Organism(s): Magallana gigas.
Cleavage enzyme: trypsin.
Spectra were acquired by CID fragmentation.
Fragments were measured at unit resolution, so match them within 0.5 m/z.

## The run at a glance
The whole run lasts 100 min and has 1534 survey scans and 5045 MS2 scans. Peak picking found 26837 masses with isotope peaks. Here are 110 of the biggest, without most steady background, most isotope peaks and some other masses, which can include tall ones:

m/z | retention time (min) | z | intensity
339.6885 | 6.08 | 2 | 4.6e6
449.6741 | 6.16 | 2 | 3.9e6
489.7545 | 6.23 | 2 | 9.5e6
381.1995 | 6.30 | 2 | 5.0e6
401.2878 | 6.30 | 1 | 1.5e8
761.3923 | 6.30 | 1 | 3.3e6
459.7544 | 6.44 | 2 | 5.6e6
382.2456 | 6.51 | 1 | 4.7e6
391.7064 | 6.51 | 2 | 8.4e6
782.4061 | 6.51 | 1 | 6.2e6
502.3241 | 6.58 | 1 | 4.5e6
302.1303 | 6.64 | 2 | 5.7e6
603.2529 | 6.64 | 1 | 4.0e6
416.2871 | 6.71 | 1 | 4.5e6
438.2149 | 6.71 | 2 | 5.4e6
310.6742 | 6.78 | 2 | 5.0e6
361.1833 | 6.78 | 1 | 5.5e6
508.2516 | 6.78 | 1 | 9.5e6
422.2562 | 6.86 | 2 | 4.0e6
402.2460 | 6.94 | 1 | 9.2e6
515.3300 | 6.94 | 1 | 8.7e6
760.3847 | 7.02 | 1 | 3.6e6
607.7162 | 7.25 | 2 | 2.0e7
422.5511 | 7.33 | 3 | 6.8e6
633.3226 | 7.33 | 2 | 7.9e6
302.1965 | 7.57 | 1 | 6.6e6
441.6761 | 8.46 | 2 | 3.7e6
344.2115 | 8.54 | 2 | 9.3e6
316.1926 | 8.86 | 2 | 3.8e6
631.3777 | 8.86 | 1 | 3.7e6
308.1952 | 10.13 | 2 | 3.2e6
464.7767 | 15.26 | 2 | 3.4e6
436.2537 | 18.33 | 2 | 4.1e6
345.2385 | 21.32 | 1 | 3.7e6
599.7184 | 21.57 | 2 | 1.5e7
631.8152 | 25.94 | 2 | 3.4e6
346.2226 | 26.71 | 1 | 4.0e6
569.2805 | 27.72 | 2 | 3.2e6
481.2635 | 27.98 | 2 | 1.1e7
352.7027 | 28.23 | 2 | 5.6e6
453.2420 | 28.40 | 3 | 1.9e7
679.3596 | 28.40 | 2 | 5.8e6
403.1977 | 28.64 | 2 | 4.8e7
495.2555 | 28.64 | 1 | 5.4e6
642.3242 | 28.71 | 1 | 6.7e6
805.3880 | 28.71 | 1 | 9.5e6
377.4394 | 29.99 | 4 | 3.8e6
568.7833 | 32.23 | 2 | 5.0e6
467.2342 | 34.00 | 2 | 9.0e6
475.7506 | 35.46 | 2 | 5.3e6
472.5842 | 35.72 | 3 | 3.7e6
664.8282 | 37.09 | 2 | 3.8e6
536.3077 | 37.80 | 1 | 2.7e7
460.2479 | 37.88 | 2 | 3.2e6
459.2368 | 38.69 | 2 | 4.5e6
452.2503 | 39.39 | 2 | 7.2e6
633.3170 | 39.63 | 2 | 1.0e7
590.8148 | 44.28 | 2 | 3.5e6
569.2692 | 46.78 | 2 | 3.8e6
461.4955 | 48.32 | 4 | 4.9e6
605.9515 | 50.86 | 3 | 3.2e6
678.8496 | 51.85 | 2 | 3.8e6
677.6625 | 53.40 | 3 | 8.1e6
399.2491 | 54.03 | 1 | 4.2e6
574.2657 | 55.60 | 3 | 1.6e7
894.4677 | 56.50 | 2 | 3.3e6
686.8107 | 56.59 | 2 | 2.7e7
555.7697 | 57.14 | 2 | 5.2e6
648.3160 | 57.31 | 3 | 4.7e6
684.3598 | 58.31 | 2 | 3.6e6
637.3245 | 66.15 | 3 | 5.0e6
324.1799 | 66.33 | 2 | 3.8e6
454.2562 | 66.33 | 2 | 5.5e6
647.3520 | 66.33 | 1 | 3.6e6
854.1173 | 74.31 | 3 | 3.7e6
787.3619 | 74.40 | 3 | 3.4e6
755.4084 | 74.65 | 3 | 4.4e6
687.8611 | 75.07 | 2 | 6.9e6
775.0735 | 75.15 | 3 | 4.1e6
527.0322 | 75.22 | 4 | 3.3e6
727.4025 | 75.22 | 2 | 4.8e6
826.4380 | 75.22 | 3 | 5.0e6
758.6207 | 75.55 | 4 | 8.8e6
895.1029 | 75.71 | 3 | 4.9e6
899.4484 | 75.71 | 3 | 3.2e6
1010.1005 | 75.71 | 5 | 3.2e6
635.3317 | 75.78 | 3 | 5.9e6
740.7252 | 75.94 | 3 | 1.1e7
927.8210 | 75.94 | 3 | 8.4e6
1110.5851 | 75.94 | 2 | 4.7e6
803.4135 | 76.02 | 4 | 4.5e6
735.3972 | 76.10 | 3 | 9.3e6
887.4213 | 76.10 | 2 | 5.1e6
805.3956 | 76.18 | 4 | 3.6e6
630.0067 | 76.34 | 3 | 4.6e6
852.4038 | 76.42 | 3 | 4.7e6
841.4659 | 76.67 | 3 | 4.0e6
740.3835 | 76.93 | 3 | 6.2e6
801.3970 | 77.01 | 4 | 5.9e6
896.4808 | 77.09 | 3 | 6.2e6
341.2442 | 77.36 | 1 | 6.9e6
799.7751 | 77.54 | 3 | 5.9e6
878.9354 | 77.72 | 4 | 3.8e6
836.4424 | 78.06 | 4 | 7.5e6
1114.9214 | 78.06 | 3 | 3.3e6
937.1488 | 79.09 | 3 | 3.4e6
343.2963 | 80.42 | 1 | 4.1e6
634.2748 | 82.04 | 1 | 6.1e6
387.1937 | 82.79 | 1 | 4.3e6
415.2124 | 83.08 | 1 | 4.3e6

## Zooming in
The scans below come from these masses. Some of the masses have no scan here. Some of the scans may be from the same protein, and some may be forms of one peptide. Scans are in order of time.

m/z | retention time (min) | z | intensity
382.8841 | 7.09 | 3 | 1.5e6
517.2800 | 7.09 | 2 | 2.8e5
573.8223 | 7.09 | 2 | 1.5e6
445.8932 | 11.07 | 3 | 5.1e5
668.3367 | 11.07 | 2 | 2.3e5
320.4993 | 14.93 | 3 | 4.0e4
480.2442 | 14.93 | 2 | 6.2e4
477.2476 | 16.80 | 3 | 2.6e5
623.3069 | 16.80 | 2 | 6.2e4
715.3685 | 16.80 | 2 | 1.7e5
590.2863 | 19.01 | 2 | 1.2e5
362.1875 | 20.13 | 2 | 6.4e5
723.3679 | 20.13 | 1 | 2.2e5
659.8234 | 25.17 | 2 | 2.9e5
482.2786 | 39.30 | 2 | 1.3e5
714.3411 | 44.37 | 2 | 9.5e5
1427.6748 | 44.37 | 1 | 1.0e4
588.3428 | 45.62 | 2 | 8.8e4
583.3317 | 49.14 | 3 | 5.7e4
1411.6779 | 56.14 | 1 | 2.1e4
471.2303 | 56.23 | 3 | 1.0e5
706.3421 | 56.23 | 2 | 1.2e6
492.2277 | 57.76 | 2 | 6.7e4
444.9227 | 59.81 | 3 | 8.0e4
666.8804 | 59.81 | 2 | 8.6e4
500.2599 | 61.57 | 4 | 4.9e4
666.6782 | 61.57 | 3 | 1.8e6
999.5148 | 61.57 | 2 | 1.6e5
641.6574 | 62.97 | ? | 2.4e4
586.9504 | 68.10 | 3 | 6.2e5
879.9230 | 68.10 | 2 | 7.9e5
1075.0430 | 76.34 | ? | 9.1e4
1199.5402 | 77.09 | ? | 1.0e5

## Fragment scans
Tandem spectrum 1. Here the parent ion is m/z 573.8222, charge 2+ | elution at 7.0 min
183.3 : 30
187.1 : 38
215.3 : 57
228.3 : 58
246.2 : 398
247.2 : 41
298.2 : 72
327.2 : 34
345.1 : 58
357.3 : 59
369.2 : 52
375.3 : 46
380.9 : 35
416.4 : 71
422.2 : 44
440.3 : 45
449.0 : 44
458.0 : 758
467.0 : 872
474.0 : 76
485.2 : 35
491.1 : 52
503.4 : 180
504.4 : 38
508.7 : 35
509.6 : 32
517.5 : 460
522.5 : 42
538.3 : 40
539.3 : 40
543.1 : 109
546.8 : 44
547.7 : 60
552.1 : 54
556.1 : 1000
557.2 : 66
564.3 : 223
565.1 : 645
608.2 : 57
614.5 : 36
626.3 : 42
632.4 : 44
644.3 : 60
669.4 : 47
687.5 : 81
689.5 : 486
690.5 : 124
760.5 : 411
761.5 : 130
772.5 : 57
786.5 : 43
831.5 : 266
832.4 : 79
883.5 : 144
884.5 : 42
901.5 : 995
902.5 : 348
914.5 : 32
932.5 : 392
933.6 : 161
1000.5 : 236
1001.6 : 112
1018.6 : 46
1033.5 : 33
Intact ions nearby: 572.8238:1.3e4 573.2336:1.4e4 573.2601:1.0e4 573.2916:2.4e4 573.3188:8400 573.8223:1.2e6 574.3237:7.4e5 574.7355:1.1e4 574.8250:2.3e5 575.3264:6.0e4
Shortlist: {"ITTAAGEKEVK": "secure"}
From: Uncharacterized protein (A0A8W8K3S2, Magallana gigas)
Fragment matches: 246.2 is y2 | 375.3 is y3 | 503.4 is y4 | 632.4 is y5 | 689.5 is y6 | 760.5 is y7 | 380.9 is y7^2 | 831.5 is y8 | 416.4 is y8^2 | 932.5 is y9 | 467.0 is y9^2 | 1033.5 is y10 | 517.5 is y10^2 | 215.3 is b2 | 644.3 is b7 | 772.5 is b8 | 901.5 is b9 | 1000.5 is b10 | 357.3 is y3-18 | 914.5 is y9-18 | 298.2 is b3-18 | 369.2 is b4-18 | 440.3 is b5-18 | 626.3 is b7-18 | 883.5 is b9-18 | 187.1 is a2 | 565.1 is precursor-18^2 | 504.4 is y4 13C | 690.5 is y6 13C | 761.5 is y7 13C | 832.4 is y8 13C | 902.5 is b9 13C | 933.6 is y9 13C | 1001.6 is b10 13C

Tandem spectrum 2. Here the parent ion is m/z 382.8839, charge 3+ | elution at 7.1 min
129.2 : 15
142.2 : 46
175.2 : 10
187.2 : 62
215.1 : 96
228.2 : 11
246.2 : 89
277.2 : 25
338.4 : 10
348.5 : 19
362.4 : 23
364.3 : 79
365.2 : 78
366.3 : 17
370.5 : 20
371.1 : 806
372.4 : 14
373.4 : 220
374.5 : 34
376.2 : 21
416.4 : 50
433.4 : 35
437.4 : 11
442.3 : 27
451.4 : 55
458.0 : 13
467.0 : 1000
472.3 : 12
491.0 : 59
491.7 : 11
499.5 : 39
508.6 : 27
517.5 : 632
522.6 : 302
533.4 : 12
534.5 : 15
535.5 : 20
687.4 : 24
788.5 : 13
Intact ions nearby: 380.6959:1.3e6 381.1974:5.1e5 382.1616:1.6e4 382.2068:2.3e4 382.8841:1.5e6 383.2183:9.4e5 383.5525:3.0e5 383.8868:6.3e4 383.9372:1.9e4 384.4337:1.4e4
Same neutral mass as scan 1, in a different charge state and at about the same time. The peaks in common include scan 1's b2, y2, y8^2, y9^2 and y10^2.
Shortlist: {"ITTAAGEKEVK": "probable"}
From: Uncharacterized protein (A0A8W8K3S2, Magallana gigas)
Fragment matches: 246.2 is y2 | 416.4 is y8^2 | 467.0 is y9^2 | 517.5 is y10^2 | 215.1 is b2 | 451.4 is b9^2 | 442.3 is b9-18^2 | 187.2 is a2

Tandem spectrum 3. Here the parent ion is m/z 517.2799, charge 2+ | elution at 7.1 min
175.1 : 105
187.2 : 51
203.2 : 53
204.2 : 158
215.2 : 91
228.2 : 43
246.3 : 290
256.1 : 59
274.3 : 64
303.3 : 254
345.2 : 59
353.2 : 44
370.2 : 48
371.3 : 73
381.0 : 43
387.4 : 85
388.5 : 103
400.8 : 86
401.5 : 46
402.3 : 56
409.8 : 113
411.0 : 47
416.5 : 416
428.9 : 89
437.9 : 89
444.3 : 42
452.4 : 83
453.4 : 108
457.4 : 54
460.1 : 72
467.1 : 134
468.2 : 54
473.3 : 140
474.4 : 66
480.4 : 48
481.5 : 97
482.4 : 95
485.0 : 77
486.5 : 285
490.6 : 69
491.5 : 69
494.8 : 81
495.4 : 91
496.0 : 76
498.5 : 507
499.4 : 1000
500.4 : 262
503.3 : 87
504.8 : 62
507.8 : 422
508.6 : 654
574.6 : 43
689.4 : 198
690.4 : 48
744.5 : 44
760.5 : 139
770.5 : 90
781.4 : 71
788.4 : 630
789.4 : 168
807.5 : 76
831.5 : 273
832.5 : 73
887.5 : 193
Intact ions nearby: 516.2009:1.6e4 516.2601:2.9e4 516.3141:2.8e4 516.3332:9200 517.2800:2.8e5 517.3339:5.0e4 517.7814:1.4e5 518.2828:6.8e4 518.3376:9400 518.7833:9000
Against scan 1, this peptide measures about 113.08 Da lighter. The two peak together, so the shorter may have broken off the longer in the ion source. Recurring here: that scan's y2, y4, y6, y7, y8, y8^2 and y9^2. Moved by the same mass: scan 1's b9 to 788.4 (b8 here), b10 to 887.5 (b9 here).
Shortlist: {"TTAAGEKEVK": "secure"}
From: Uncharacterized protein (A0A8W8K3S2, Magallana gigas)
Fragment matches: 246.3 is y2 | 503.3 is y4 | 689.4 is y6 | 760.5 is y7 | 831.5 is y8 | 416.5 is y8^2 | 467.1 is y9^2 | 203.2 is b2 | 274.3 is b3 | 345.2 is b4 | 402.3 is b5 | 788.4 is b8 | 887.5 is b9 | 228.2 is y2-18 | 256.1 is b3-18 | 770.5 is b8-18 | 175.1 is a2 | 508.6 is precursor-18^2 | 690.4 is y6 13C | 789.4 is b8 13C | 832.5 is y8 13C

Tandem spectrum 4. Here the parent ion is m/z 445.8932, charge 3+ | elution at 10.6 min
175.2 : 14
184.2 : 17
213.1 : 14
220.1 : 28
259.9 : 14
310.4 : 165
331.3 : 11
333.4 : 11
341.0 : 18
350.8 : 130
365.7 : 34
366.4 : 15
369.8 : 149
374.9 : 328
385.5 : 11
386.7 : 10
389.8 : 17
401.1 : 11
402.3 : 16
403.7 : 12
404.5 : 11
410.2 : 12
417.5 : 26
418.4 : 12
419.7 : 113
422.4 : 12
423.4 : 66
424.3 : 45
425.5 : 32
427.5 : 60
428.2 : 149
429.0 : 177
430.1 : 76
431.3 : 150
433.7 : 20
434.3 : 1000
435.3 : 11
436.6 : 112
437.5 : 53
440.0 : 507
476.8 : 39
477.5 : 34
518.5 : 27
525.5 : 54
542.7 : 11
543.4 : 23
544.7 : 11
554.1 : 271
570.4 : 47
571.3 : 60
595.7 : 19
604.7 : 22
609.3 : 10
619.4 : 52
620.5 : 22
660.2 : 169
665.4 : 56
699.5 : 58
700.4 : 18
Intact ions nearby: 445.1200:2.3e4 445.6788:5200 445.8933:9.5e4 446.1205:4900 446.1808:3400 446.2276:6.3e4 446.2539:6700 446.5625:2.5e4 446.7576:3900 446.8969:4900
Shortlist: {"QTGPGFETTNKR": "secure"}
From: Uncharacterized protein (A0A8W8K3S2, Magallana gigas)
Fragment matches: 518.5 is y4 | 619.4 is y5 | 310.4 is y5^2 | 374.9 is y6^2 | 476.8 is y8^2 | 525.5 is y9^2 | 554.1 is y10^2 | 369.8 is y10^3 | 440.0 is precursor-18^3 | 620.5 is y5 13C

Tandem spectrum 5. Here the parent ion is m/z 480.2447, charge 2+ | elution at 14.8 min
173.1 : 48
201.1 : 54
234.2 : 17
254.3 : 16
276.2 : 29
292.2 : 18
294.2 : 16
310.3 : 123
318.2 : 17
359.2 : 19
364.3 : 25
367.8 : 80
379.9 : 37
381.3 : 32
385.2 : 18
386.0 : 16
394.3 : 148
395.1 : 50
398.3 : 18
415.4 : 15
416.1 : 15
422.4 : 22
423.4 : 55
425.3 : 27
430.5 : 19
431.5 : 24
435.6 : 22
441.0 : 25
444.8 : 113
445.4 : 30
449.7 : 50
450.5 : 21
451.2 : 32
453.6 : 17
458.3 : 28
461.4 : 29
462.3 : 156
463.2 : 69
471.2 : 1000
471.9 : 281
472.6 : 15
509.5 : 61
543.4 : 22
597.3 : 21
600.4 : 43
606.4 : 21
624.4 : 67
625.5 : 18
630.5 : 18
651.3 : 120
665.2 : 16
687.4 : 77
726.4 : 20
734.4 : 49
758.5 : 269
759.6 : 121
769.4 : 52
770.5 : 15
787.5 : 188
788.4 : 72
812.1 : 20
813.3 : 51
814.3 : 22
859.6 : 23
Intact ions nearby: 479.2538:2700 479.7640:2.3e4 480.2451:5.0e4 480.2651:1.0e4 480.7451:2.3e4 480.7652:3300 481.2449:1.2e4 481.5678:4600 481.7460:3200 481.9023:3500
Shortlist: {"ATYDKFSK": "secure"}
From: 40S ribosomal protein S25 (Q70MT3, Magallana gigas)
Fragment matches: 381.3 is y3 | 509.5 is y4 | 624.4 is y5 | 787.5 is y6 | 394.3 is y6^2 | 444.8 is y7^2 | 173.1 is b2 | 451.2 is b4 | 726.4 is b6 | 606.4 is y5-18 | 769.4 is y6-18 | 471.2 is precursor-18^2 | 625.5 is y5 13C | 788.4 is y6 13C

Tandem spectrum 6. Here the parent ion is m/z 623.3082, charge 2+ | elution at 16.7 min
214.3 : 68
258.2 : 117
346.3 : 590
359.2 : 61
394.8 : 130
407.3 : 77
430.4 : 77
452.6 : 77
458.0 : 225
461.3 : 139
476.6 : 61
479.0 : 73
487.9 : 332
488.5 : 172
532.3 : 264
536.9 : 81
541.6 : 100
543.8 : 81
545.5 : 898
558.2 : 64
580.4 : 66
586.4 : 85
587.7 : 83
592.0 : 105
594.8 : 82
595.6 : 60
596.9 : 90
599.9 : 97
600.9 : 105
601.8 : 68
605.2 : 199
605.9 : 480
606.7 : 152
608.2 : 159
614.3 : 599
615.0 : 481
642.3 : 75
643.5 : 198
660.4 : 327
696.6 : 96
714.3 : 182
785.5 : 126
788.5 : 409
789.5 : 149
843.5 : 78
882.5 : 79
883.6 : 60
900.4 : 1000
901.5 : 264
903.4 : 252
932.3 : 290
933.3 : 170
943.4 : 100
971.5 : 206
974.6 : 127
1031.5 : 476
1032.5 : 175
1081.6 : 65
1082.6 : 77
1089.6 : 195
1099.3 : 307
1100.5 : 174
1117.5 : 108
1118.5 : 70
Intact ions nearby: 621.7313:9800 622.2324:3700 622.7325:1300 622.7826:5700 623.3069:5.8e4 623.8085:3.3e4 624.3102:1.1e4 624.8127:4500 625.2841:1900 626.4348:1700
Shortlist: {"GVDADKQADAQK": "secure"}
From: Uncharacterized protein (A0A8W8K3S2, Magallana gigas)
Fragment matches: 346.3 is y3 | 461.3 is y4 | 532.3 is y5 | 660.4 is y6 | 788.5 is y7 | 394.8 is y7^2 | 903.4 is y8 | 974.6 is y9 | 487.9 is y9^2 | 1089.6 is y10 | 545.5 is y10^2 | 594.8 is y11^2 | 586.4 is b6 | 714.3 is b7 | 785.5 is b8 | 900.4 is b9 | 971.5 is b10 | 258.2 is y2-17 | 642.3 is y6-18 | 882.5 is b9-18 | 1081.6 is b11-18 | 1082.6 is b11-17 | 430.4 is a5 | 558.2 is a6 | 614.3 is precursor-18^2 | 789.5 is y7 13C | 901.5 is b9 13C

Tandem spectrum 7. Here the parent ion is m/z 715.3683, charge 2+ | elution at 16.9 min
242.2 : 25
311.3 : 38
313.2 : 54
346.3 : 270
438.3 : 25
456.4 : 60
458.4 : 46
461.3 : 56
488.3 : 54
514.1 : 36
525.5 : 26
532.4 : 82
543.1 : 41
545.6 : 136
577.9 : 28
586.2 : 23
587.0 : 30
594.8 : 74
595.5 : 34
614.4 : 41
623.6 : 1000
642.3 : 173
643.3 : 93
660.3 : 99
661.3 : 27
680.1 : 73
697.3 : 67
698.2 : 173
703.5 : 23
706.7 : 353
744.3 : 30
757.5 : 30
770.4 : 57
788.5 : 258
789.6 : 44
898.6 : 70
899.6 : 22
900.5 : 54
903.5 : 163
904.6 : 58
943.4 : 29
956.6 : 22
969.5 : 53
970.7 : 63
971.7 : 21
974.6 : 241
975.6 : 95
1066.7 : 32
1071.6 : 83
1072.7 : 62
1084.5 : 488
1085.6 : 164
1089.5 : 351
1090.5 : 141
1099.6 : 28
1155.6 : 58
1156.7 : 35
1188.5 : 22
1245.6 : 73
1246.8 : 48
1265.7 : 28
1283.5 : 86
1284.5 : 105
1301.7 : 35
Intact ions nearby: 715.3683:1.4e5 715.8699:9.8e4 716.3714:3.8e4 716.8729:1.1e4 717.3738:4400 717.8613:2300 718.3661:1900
Against scan 6, the neutral mass is about 184.12 Da heavier. The two peak together, so the shorter may have broken off the longer in the ion source. The peaks in common include that scan's y5, y6, y7, y8, y9, y10, y10^2 and y11^2. Moved by the same mass: scan 6's b7 to 898.6 (b9 here), b8 to 969.5 (b10 here), b9 to 1084.5 (b11 here), b10 to 1155.6 (b12 here).
Shortlist: {"AIGVDADKQADAQK": "secure"}
From: Uncharacterized protein (A0A8W8K3S2, Magallana gigas)
Fragment matches: 346.3 is y3 | 461.3 is y4 | 532.4 is y5 | 660.3 is y6 | 788.5 is y7 | 903.5 is y8 | 974.6 is y9 | 1089.5 is y10 | 545.6 is y10^2 | 1188.5 is y11 | 594.8 is y11^2 | 1245.6 is y12 | 623.6 is y12^2 | 680.1 is y13^2 | 242.2 is b3 | 456.4 is b5 | 642.3 is b7 | 898.6 is b9 | 969.5 is b10 | 1084.5 is b11 | 1155.6 is b12 | 1071.6 is y10-18 | 438.3 is b5-18 | 1066.7 is b11-18 | 1265.7 is b13-18 | 313.2 is a4 | 706.7 is precursor-18^2 | 643.3 is b7 13C | 661.3 is y6 13C | 789.6 is y7 13C | 899.6 is b9 13C | 904.6 is y8 13C | 975.6 is y9 13C | 1072.7 is y10-18 13C | 1085.6 is b11 13C | 1090.5 is y10 13C | 1156.7 is b12 13C

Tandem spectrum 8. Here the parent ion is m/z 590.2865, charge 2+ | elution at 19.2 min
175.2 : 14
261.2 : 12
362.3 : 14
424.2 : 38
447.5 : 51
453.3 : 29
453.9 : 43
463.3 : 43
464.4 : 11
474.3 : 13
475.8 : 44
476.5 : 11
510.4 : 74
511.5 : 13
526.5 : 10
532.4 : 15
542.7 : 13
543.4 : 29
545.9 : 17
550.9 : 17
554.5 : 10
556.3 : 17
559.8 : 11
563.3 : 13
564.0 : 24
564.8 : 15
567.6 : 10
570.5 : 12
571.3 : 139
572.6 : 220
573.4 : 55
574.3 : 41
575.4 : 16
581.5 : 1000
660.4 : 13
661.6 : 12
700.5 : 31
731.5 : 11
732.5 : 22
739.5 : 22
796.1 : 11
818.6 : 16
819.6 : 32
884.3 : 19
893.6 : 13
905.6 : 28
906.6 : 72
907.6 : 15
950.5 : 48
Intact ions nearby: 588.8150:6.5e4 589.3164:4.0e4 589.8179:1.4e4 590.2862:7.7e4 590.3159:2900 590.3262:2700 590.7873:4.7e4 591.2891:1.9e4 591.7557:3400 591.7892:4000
Against scan 4, the neutral mass is about 156.10 Da lighter. Moved by the same mass, divided by the ion's charge: that scan's y5 to 463.3 (y4 here), y9^2 to 447.5 (y8^2 here), y10^2 to 475.8 (y9^2 here).
Shortlist: {"QTGPGFETTNK": "secure"}
From: Uncharacterized protein (A0A8W8K3S2, Magallana gigas)
Fragment matches: 463.3 is y4 | 739.5 is y6 | 447.5 is y8^2 | 950.5 is y9 | 475.8 is y9^2 | 424.2 is b5-17 | 571.3 is b6-17 | 700.5 is b7-17 | 581.5 is precursor-18^2 | 464.4 is y4 13C

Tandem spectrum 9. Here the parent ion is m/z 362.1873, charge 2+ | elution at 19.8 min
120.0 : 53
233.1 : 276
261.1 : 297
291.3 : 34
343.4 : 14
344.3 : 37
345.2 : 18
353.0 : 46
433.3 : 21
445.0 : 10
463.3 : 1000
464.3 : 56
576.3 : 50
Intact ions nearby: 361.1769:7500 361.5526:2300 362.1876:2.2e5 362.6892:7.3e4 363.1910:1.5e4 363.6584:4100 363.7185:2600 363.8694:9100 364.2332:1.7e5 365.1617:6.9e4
Shortlist: {"FLGDGSK": "secure"}
From: Uncharacterized protein (A0A8W8K3S2, Magallana gigas)
Fragment matches: 291.3 is y3 | 463.3 is y5 | 576.3 is y6 | 261.1 is b2 | 433.3 is b4 | 233.1 is a2 | 464.3 is y5 13C

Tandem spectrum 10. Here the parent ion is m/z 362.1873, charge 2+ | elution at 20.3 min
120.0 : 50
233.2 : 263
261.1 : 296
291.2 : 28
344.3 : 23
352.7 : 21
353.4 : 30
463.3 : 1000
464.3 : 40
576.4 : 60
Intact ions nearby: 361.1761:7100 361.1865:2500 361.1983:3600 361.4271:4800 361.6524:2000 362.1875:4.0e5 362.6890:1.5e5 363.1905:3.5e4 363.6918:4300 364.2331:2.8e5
The same precursor as scan 9. The peaks in common include scan 9's b2, y3, y5 and y6.
Shortlist: {"FLGDGSK": "probable"}
From: Uncharacterized protein (A0A8W8K3S2, Magallana gigas)
Fragment matches: 291.2 is y3 | 463.3 is y5 | 576.4 is y6 | 261.1 is b2 | 233.2 is a2 | 353.4 is precursor-18^2 | 464.3 is y5 13C

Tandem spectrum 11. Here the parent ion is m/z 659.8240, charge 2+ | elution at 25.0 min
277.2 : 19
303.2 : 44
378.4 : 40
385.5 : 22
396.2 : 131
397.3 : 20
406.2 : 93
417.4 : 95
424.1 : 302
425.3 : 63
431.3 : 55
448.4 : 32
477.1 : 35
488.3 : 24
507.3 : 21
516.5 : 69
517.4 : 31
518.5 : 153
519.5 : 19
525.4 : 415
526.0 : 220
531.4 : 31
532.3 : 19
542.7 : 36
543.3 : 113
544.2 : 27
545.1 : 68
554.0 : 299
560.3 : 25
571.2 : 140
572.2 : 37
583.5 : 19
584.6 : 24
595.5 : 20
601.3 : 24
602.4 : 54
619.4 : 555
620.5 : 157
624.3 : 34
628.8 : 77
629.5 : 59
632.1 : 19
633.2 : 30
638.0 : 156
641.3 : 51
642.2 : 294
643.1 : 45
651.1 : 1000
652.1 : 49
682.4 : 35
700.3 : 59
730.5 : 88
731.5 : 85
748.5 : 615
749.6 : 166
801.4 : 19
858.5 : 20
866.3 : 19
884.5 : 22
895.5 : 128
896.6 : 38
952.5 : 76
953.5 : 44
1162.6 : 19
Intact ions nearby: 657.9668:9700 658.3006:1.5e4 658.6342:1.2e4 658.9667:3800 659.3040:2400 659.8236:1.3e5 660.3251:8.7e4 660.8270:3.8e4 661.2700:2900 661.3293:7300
Against scan 4, the neutral mass is about 17.02 Da lighter. Recurring here: scan 4's y4, y5, y9^2 and y10^2.
Shortlist: {"(pyro)-QTGPGFETTNKR": "secure"}
From: Uncharacterized protein (A0A8W8K3S2, Magallana gigas)
Fragment matches: 303.2 is y2 | 417.4 is y3 | 518.5 is y4 | 619.4 is y5 | 748.5 is y6 | 895.5 is y7 | 448.4 is y7^2 | 952.5 is y8 | 525.4 is y9^2 | 554.0 is y10^2 | 424.1 is b5 | 571.2 is b6 | 700.3 is b7 | 801.4 is b8 | 601.3 is y5-18 | 602.4 is y5-17 | 730.5 is y6-18 | 406.2 is b5-18 | 682.4 is b7-18 | 884.5 is b9-18 | 396.2 is a5 | 543.3 is a6 | 651.1 is precursor-18^2 | 425.3 is b5 13C | 519.5 is y4 13C | 572.2 is b6 13C | 620.5 is y5 13C | 749.6 is y6 13C | 896.6 is y7 13C | 953.5 is y8 13C

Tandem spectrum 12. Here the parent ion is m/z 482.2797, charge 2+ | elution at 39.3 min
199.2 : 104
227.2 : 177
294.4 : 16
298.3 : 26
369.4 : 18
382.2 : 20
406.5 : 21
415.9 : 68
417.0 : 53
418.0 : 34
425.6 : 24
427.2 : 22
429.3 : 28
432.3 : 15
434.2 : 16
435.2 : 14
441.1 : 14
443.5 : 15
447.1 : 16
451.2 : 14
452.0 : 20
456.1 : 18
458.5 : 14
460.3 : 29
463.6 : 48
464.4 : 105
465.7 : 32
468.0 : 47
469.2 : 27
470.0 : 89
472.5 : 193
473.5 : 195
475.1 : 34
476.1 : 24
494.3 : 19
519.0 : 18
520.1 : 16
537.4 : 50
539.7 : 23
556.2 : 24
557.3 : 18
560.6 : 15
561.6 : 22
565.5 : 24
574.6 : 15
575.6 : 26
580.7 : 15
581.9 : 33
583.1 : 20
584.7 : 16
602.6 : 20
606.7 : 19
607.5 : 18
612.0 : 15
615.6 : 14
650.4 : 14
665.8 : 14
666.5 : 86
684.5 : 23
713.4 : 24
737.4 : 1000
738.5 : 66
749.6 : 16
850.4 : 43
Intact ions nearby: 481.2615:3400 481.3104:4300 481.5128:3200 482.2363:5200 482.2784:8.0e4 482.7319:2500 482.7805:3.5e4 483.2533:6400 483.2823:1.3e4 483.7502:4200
Shortlist: {"ILAEYNLK": "uncertain"}
From: Glutaredoxin domain-containing protein (CGI_10021681, K1R9T8, Magallana gigas), if the peptide is right
Fragment matches: 537.4 is y4 | 666.5 is y5 | 737.4 is y6 | 850.4 is y7 | 227.2 is b2 | 298.3 is b3 | 427.2 is b4 | 199.2 is a2 | 473.5 is precursor-18^2 | 738.5 is y6 13C

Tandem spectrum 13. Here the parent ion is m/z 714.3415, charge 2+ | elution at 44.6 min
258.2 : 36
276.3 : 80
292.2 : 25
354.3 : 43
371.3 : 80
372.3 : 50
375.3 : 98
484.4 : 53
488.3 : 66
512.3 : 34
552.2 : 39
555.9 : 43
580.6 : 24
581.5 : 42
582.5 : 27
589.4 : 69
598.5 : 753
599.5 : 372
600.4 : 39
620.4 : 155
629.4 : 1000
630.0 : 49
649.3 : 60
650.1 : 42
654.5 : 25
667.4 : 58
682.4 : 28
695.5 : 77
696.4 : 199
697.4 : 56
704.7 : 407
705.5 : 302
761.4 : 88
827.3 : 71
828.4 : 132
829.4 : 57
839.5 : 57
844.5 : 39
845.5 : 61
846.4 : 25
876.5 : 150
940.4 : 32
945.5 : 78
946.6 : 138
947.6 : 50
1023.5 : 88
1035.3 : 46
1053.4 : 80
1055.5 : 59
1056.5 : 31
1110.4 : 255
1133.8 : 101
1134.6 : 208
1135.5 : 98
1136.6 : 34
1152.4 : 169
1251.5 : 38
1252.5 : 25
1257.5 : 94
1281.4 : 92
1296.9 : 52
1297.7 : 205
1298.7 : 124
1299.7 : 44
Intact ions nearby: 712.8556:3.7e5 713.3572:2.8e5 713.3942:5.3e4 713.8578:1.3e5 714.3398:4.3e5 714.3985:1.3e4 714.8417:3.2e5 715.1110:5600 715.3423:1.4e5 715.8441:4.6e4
Shortlist: {"AVFSM(ox)DGDTLVEK": "secure"}
From: Uncharacterized protein (A0A8W8K3S2, Magallana gigas)
Fragment matches: 276.3 is y2 | 375.3 is y3 | 488.3 is y4 | 589.4 is y5 | 761.4 is y7 | 876.5 is y8 | 1023.5 is y9 | 512.3 is y9^2 | 1110.4 is y10 | 555.9 is y10^2 | 1257.5 is y11 | 629.4 is y11^2 | 552.2 is b5 | 667.4 is b6 | 839.5 is b8 | 940.4 is b9 | 1053.4 is b10 | 1152.4 is b11 | 1281.4 is b12 | 258.2 is y2-18 | 620.4 is y11-18^2 | 649.3 is b6-18 | 1035.3 is b10-18 | 1134.6 is b11-18 | 1135.5 is b11-18 13C

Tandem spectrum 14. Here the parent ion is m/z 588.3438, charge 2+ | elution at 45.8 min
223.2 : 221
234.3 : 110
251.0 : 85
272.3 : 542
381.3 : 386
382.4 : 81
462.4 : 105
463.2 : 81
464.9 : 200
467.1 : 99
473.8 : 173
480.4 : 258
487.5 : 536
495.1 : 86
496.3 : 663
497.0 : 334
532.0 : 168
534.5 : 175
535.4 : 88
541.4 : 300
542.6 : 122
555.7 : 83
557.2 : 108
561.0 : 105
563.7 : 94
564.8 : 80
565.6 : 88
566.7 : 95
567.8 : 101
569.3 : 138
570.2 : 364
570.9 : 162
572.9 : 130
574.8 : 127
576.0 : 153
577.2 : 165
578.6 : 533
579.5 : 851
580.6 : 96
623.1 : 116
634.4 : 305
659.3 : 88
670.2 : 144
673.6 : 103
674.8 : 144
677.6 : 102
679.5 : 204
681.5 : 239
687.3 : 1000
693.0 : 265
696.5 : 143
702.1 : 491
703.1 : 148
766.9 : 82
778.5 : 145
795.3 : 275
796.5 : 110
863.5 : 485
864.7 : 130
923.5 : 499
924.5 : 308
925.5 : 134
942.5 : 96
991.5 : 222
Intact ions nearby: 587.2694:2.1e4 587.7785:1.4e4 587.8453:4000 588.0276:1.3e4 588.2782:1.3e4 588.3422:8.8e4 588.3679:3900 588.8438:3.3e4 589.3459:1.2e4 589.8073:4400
Shortlist: {"LAQGNIVVFSK": "secure"}
From: Glutaredoxin domain-containing protein (CGI_10021681, K1R9T8, Magallana gigas)
Fragment matches: 234.3 is y2 | 381.3 is y3 | 480.4 is y4 | 863.5 is y8 | 991.5 is y9 | 496.3 is y9^2 | 532.0 is y10^2 | 696.5 is b7 | 795.3 is b8 | 942.5 is b9 | 679.5 is b7-17 | 778.5 is b8-17 | 382.4 is y3 13C | 796.5 is b8 13C | 864.7 is y8 13C

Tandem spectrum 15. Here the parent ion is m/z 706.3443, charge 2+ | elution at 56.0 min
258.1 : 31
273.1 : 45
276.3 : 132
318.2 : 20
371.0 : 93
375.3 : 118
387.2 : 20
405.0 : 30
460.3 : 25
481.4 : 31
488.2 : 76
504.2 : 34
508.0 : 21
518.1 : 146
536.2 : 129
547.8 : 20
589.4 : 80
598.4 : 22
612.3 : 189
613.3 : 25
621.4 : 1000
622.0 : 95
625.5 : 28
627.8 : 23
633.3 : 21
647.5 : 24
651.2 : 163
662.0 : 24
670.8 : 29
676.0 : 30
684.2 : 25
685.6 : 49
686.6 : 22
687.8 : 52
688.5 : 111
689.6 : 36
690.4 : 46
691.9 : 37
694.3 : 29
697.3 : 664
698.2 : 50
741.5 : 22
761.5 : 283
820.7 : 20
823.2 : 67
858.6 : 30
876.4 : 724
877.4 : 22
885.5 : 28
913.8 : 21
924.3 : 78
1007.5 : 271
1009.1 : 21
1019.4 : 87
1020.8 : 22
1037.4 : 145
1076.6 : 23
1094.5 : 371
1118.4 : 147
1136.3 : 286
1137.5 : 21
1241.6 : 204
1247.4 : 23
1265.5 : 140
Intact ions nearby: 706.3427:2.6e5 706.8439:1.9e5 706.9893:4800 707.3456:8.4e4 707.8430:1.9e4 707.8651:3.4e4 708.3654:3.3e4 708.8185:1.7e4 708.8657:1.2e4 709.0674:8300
Relative to scan 13, the neutral mass is about 15.99 Da lighter. Recurring here: that scan's y2, y3, y4, y5, y7 and y8. Moved by the same mass: scan 13's b5 to 536.2, b6 to 651.2, b8 to 823.2, b9 to 924.3, b10 to 1037.4.
Shortlist: {"AVFSMDGDTLVEK": "secure"}
From: Uncharacterized protein (A0A8W8K3S2, Magallana gigas)
Fragment matches: 276.3 is y2 | 375.3 is y3 | 488.2 is y4 | 589.4 is y5 | 761.5 is y7 | 876.4 is y8 | 1007.5 is y9 | 504.2 is y9^2 | 1094.5 is y10 | 547.8 is y10^2 | 1241.6 is y11 | 621.4 is y11^2 | 670.8 is y12^2 | 318.2 is b3 | 405.0 is b4 | 536.2 is b5 | 651.2 is b6 | 823.2 is b8 | 924.3 is b9 | 1037.4 is b10 | 1136.3 is b11 | 1265.5 is b12 | 258.1 is y2-18 | 612.3 is y11-18^2 | 387.2 is b4-18 | 518.1 is b5-18 | 633.3 is b6-18 | 1019.4 is b10-18 | 1118.4 is b11-18 | 1247.4 is b12-18 | 697.3 is precursor-18^2 | 877.4 is y8 13C | 1137.5 is b11 13C

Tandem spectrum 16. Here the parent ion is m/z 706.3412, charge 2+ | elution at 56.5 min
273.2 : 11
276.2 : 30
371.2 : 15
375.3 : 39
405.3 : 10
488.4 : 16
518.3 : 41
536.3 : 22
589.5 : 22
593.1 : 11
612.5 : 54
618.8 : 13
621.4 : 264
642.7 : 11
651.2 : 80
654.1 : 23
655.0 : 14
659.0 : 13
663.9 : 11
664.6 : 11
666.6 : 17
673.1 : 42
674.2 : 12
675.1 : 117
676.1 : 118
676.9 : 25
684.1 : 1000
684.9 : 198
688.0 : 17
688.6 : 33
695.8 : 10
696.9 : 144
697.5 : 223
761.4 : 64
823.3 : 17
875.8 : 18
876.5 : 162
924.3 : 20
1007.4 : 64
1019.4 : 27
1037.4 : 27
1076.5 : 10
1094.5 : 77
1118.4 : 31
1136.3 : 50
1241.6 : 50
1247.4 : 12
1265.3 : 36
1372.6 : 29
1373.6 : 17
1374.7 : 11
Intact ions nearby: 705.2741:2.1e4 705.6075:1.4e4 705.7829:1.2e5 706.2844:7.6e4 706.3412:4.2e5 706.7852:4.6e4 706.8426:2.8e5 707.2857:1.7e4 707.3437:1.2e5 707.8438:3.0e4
Same precursor as scan 15. Shared peaks include scan 15's y3, y5, y7, y8, y9, y10, y11 and y11^2.
Shortlist: {"AVFSMDGDTLVEK": "secure"}
From: Uncharacterized protein (A0A8W8K3S2, Magallana gigas)
Fragment matches: 276.2 is y2 | 375.3 is y3 | 589.5 is y5 | 761.4 is y7 | 876.5 is y8 | 1007.4 is y9 | 1094.5 is y10 | 1241.6 is y11 | 621.4 is y11^2 | 536.3 is b5 | 651.2 is b6 | 823.3 is b8 | 924.3 is b9 | 1037.4 is b10 | 1076.5 is y10-18 | 612.5 is y11-18^2 | 518.3 is b5-18 | 1019.4 is b10-18 | 1118.4 is b11-18 | 697.5 is precursor-18^2

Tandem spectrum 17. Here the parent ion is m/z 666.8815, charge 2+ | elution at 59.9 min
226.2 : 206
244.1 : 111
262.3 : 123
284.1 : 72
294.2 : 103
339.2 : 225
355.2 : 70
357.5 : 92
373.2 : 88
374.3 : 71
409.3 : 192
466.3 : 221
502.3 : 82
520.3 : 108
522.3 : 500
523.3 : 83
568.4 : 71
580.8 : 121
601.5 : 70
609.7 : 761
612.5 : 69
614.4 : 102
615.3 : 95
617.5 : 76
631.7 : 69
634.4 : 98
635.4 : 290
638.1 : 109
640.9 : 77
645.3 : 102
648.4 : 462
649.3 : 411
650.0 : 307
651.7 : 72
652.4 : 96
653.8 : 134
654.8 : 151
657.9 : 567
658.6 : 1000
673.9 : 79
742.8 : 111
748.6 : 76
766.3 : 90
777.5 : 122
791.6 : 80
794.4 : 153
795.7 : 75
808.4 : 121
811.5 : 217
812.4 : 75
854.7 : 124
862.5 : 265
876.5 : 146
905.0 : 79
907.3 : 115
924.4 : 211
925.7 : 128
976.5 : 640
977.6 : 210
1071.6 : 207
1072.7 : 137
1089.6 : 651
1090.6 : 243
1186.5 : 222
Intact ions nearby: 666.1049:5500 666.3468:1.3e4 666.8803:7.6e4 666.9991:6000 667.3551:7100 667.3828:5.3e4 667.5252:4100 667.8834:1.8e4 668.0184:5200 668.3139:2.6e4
Shortlist: {"DKLNNLILFDK": "secure"}
From: 40S ribosomal protein S25 (Q70MT3, Magallana gigas)
Fragment matches: 409.3 is y3 | 522.3 is y4 | 635.4 is y5 | 748.6 is y6 | 862.5 is y7 | 976.5 is y8 | 1089.6 is y9 | 609.7 is y10^2 | 244.1 is b2 | 811.5 is b7 | 924.4 is b8 | 1071.6 is b9 | 1186.5 is b10 | 617.5 is y5-18 | 339.2 is b3-18 | 568.4 is b5-17 | 794.4 is b7-17 | 657.9 is precursor-18^2 | 523.3 is y4 13C | 812.4 is b7 13C | 977.6 is y8 13C | 1072.7 is b9 13C | 1090.6 is y9 13C

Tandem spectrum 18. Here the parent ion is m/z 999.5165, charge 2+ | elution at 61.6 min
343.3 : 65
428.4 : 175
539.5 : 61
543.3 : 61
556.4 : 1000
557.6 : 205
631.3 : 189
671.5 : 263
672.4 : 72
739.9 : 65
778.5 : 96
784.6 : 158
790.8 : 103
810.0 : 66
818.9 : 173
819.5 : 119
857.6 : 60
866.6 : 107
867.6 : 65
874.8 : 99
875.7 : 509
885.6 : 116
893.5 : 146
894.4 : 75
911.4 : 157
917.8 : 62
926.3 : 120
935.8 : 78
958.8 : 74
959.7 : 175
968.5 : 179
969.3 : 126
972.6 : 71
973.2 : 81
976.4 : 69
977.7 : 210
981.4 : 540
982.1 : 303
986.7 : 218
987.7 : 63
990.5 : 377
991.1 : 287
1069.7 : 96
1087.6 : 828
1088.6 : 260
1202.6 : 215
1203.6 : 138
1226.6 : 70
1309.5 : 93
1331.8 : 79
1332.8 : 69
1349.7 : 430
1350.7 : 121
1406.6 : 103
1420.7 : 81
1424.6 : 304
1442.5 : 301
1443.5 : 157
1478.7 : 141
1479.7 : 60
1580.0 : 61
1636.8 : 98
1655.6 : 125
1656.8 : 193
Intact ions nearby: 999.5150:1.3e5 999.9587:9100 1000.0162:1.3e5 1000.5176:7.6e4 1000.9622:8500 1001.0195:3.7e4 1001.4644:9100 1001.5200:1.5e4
Shortlist: {"FTLGTEFDTTTLDGRPVK": "secure"}
From: Uncharacterized protein (A0A8W8K3S2, Magallana gigas)
Fragment matches: 343.3 is y3 | 556.4 is y5 | 671.5 is y6 | 784.6 is y7 | 885.6 is y8 | 986.7 is y9 | 1087.6 is y10 | 1202.6 is y11 | 1349.7 is y12 | 1478.7 is y13 | 739.9 is y13^2 | 1580.0 is y14 | 790.8 is y14^2 | 1636.8 is y15 | 818.9 is y15^2 | 875.7 is y16^2 | 911.4 is b8 | 1442.5 is b13 | 1655.6 is b15 | 968.5 is y9-18 | 1069.7 is y10-18 | 1331.8 is y12-18 | 810.0 is y15-18^2 | 866.6 is y16-18^2 | 631.3 is b6-18 | 778.5 is b7-18 | 893.5 is b8-18 | 1424.6 is b13-18 | 926.3 is y17^2 or b17^2 | 990.5 is precursor-18^2 | 557.6 is y5 13C | 672.4 is y6 13C | 894.4 is b8-18 13C | 987.7 is y9 13C | 1088.6 is y10 13C | 1203.6 is y11 13C | 1350.7 is y12 13C | 1443.5 is b13 13C | 1479.7 is y13 13C

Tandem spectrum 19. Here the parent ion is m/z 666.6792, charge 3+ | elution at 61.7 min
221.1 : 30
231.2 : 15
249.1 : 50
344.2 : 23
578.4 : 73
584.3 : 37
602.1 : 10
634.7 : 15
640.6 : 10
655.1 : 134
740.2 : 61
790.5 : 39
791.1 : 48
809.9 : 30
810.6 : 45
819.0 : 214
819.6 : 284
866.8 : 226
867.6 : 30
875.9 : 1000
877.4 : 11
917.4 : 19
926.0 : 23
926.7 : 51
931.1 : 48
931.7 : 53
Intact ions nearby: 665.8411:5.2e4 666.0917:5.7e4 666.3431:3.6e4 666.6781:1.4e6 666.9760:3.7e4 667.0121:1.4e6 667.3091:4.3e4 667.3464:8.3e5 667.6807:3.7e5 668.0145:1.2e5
Same neutral mass as scan 18, at another charge and at about the same time. Recurring here: scan 18's y13^2, y14^2, y15^2 and y16^2.
Shortlist: {"FTLGTEFDTTTLDGRPVK": "probable"}
From: Uncharacterized protein (A0A8W8K3S2, Magallana gigas)
Fragment matches: 740.2 is y13^2 | 790.5 is y14^2 | 819.0 is y15^2 | 875.9 is y16^2 | 584.3 is y16^3 | 926.0 is y17^2 | 249.1 is b2 | 809.9 is y15-18^2 | 344.2 is b3-18 | 655.1 is b12-18^2 | 221.1 is a2 | 866.8 is y16-18^2 or y16-17^2

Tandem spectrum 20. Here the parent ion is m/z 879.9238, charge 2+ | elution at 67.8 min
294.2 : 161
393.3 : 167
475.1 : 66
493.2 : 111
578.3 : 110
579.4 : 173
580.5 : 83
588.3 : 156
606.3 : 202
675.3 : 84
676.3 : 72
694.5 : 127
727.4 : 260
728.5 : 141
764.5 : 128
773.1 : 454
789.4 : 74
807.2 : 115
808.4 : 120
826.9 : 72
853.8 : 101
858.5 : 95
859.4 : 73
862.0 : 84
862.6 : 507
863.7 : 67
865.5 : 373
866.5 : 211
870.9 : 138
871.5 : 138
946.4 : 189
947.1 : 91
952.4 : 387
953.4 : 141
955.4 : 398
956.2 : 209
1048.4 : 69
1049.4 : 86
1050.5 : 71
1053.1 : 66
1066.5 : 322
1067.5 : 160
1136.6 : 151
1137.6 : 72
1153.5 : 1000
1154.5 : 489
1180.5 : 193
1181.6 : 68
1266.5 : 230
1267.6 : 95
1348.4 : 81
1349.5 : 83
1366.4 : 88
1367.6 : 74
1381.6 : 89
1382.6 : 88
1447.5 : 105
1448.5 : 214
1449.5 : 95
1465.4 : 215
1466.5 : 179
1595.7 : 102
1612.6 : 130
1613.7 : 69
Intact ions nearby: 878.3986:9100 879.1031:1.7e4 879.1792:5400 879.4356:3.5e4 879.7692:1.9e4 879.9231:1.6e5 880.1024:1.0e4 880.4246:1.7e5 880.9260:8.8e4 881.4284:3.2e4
Shortlist: {"LTYDISNSGNDWVFK": "secure"}
From: Uncharacterized protein (A0A8W8K3S2, Magallana gigas)
Fragment matches: 294.2 is y2 | 393.3 is y3 | 579.4 is y4 | 694.5 is y5 | 808.4 is y6 | 865.5 is y7 | 952.4 is y8 | 1066.5 is y9 | 1153.5 is y10 | 1266.5 is y11 | 1381.6 is y12 | 773.1 is y13^2 | 493.2 is b4 | 606.3 is b5 | 1180.5 is b11 | 1612.6 is b14 | 1049.4 is y9-17 | 475.1 is b4-18 | 588.3 is b5-18 | 675.3 is b6-18 | 789.4 is b7-18 | 1349.5 is b12-17 | 1595.7 is b14-17 | 578.3 is a5 | 870.9 is precursor-18^2 | 580.5 is y4 13C | 866.5 is y7 13C | 953.4 is y8 13C | 1050.5 is y9-17 13C | 1067.5 is y9 13C | 1154.5 is y10 13C | 1181.6 is b11 13C | 1267.6 is y11 13C | 1382.6 is y12 13C | 1613.7 is b14 13C

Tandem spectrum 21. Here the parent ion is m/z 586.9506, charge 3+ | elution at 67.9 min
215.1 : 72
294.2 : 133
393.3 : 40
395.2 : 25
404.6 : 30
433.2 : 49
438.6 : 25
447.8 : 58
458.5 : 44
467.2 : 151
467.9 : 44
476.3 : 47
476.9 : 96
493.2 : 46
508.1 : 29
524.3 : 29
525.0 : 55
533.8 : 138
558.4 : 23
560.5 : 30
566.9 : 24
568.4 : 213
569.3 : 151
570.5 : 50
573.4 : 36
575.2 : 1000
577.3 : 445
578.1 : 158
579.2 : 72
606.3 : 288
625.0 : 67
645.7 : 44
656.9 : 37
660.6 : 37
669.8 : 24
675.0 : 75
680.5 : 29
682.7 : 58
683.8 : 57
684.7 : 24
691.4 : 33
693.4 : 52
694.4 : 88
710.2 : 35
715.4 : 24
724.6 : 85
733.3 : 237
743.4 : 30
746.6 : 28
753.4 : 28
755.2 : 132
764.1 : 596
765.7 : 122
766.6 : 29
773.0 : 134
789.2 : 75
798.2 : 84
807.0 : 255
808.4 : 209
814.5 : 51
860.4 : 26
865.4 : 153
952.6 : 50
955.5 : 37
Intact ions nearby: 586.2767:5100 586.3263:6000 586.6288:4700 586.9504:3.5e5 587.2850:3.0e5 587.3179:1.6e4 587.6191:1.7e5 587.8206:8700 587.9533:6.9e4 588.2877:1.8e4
Same neutral mass as scan 20, in a different charge state and at about the same time. Shared peaks include that scan's b5, y2, y3, y5, y6, y7, y8 and y13^2.
Shortlist: {"LTYDISNSGNDWVFK": "secure"}
From: Uncharacterized protein (A0A8W8K3S2, Magallana gigas)
Fragment matches: 294.2 is y2 | 393.3 is y3 | 694.4 is y5 | 808.4 is y6 | 865.4 is y7 | 433.2 is y7^2 | 952.6 is y8 | 476.9 is y8^2 | 577.3 is y10^2 | 691.4 is y12^2 | 773.0 is y13^2 | 215.1 is b2 | 493.2 is b4 | 606.3 is b5 | 693.4 is b6 | 447.8 is b8^2 | 733.3 is b13^2 | 807.0 is b14^2 | 568.4 is y10-18^2 | 764.1 is y13-18^2 | 467.2 is b9-18^2 | 724.6 is b13-18^2

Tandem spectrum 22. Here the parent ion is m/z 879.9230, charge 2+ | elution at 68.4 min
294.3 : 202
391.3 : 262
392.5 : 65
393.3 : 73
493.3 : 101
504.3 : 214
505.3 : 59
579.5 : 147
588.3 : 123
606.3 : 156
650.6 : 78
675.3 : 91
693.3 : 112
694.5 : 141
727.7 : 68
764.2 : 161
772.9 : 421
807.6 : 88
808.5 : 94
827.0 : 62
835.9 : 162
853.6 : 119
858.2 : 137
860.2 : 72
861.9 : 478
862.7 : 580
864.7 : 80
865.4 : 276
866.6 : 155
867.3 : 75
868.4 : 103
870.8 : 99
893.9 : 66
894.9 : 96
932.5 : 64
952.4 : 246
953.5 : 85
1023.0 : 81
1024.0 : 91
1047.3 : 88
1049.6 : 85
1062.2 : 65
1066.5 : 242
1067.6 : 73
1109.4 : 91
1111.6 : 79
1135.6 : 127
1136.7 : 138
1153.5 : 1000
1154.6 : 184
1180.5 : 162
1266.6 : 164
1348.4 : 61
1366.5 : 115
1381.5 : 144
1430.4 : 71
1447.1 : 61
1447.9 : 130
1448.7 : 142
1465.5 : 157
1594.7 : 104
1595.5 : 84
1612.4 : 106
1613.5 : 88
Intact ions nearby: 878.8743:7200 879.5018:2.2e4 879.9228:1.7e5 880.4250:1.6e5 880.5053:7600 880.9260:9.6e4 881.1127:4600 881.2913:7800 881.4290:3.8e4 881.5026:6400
Same neutral mass as scan 21, at another charge. Shared peaks include that scan's b6, y2, y3, y5, y6, y7, y8 and y13^2.
Shortlist: {"LTYDISNSGNDWVFK": "secure"}
From: Uncharacterized protein (A0A8W8K3S2, Magallana gigas)
Fragment matches: 294.3 is y2 | 393.3 is y3 | 694.5 is y5 | 808.5 is y6 | 865.4 is y7 | 952.4 is y8 | 1066.5 is y9 | 1153.5 is y10 | 1266.6 is y11 | 1381.5 is y12 | 772.9 is y13^2 | 493.3 is b4 | 606.3 is b5 | 693.3 is b6 | 1180.5 is b11 | 1366.5 is b12 | 1135.6 is y10-18 | 588.3 is b5-18 | 675.3 is b6-18 | 1348.4 is b12-18 | 1448.7 is b13-17 | 1594.7 is b14-18 | 870.8 is precursor-18^2 | 866.6 is y7 13C | 953.5 is y8 13C | 1067.6 is y9 13C | 1154.6 is y10 13C

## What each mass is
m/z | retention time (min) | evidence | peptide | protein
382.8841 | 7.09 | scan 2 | ITTAAGEKEVK | Uncharacterized protein (A0A8W8K3S2)
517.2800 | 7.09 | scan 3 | TTAAGEKEVK | Uncharacterized protein (A0A8W8K3S2)
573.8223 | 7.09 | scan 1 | ITTAAGEKEVK | Uncharacterized protein (A0A8W8K3S2)
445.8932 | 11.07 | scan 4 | QTGPGFETTNKR | Uncharacterized protein (A0A8W8K3S2)
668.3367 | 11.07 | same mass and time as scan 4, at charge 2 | QTGPGFETTNKR | Uncharacterized protein (A0A8W8K3S2)
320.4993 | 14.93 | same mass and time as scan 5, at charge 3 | ATYDKFSK | 40S ribosomal protein S25 (Q70MT3)
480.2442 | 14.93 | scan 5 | ATYDKFSK | 40S ribosomal protein S25 (Q70MT3)
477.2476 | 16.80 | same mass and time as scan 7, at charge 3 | AIGVDADKQADAQK | Uncharacterized protein (A0A8W8K3S2)
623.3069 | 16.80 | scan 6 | GVDADKQADAQK | Uncharacterized protein (A0A8W8K3S2)
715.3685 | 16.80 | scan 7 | AIGVDADKQADAQK | Uncharacterized protein (A0A8W8K3S2)
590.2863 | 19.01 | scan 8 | QTGPGFETTNK | Uncharacterized protein (A0A8W8K3S2)
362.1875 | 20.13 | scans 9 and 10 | FLGDGSK | Uncharacterized protein (A0A8W8K3S2)
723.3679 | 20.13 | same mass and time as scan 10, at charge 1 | FLGDGSK | Uncharacterized protein (A0A8W8K3S2)
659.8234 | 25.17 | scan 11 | (pyro)-QTGPGFETTNKR | Uncharacterized protein (A0A8W8K3S2)
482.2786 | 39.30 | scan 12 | ILAEYNLK (uncertain) | Glutaredoxin domain-containing protein (K1R9T8), if the peptide is right
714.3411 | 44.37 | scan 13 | AVFSM(ox)DGDTLVEK | Uncharacterized protein (A0A8W8K3S2)
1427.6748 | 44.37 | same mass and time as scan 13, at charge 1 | AVFSM(ox)DGDTLVEK | Uncharacterized protein (A0A8W8K3S2)
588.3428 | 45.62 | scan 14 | LAQGNIVVFSK | Glutaredoxin domain-containing protein (K1R9T8)
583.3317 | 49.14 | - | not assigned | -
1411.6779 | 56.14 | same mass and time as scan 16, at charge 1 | AVFSMDGDTLVEK | Uncharacterized protein (A0A8W8K3S2)
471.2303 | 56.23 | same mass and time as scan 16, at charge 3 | AVFSMDGDTLVEK | Uncharacterized protein (A0A8W8K3S2)
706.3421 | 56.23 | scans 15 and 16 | AVFSMDGDTLVEK | Uncharacterized protein (A0A8W8K3S2)
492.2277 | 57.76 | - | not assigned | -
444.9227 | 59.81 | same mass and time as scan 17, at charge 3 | DKLNNLILFDK | 40S ribosomal protein S25 (Q70MT3)
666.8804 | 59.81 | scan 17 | DKLNNLILFDK | 40S ribosomal protein S25 (Q70MT3)
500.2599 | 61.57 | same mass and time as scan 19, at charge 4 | FTLGTEFDTTTLDGRPVK | Uncharacterized protein (A0A8W8K3S2)
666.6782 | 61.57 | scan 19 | FTLGTEFDTTTLDGRPVK | Uncharacterized protein (A0A8W8K3S2)
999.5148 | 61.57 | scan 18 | FTLGTEFDTTTLDGRPVK | Uncharacterized protein (A0A8W8K3S2)
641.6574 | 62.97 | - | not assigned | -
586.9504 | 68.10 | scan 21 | LTYDISNSGNDWVFK | Uncharacterized protein (A0A8W8K3S2)
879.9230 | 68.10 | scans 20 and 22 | LTYDISNSGNDWVFK | Uncharacterized protein (A0A8W8K3S2)
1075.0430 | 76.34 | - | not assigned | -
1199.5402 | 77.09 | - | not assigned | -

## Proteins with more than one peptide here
- Scans 1, 2, 3, 4, 6, 7, 8, 9, 10, 11, 13, 15, 16, 18, 19, 20, 21 and 22: 10 peptides of Uncharacterized protein (A0A8W8K3S2, Magallana gigas). These scans cover residues 98-187 of its 213 residues.
- Scans 5 and 17: 2 peptides of 40S ribosomal protein S25 (Q70MT3, Magallana gigas). These scans cover residues 45-63 of its 124 residues.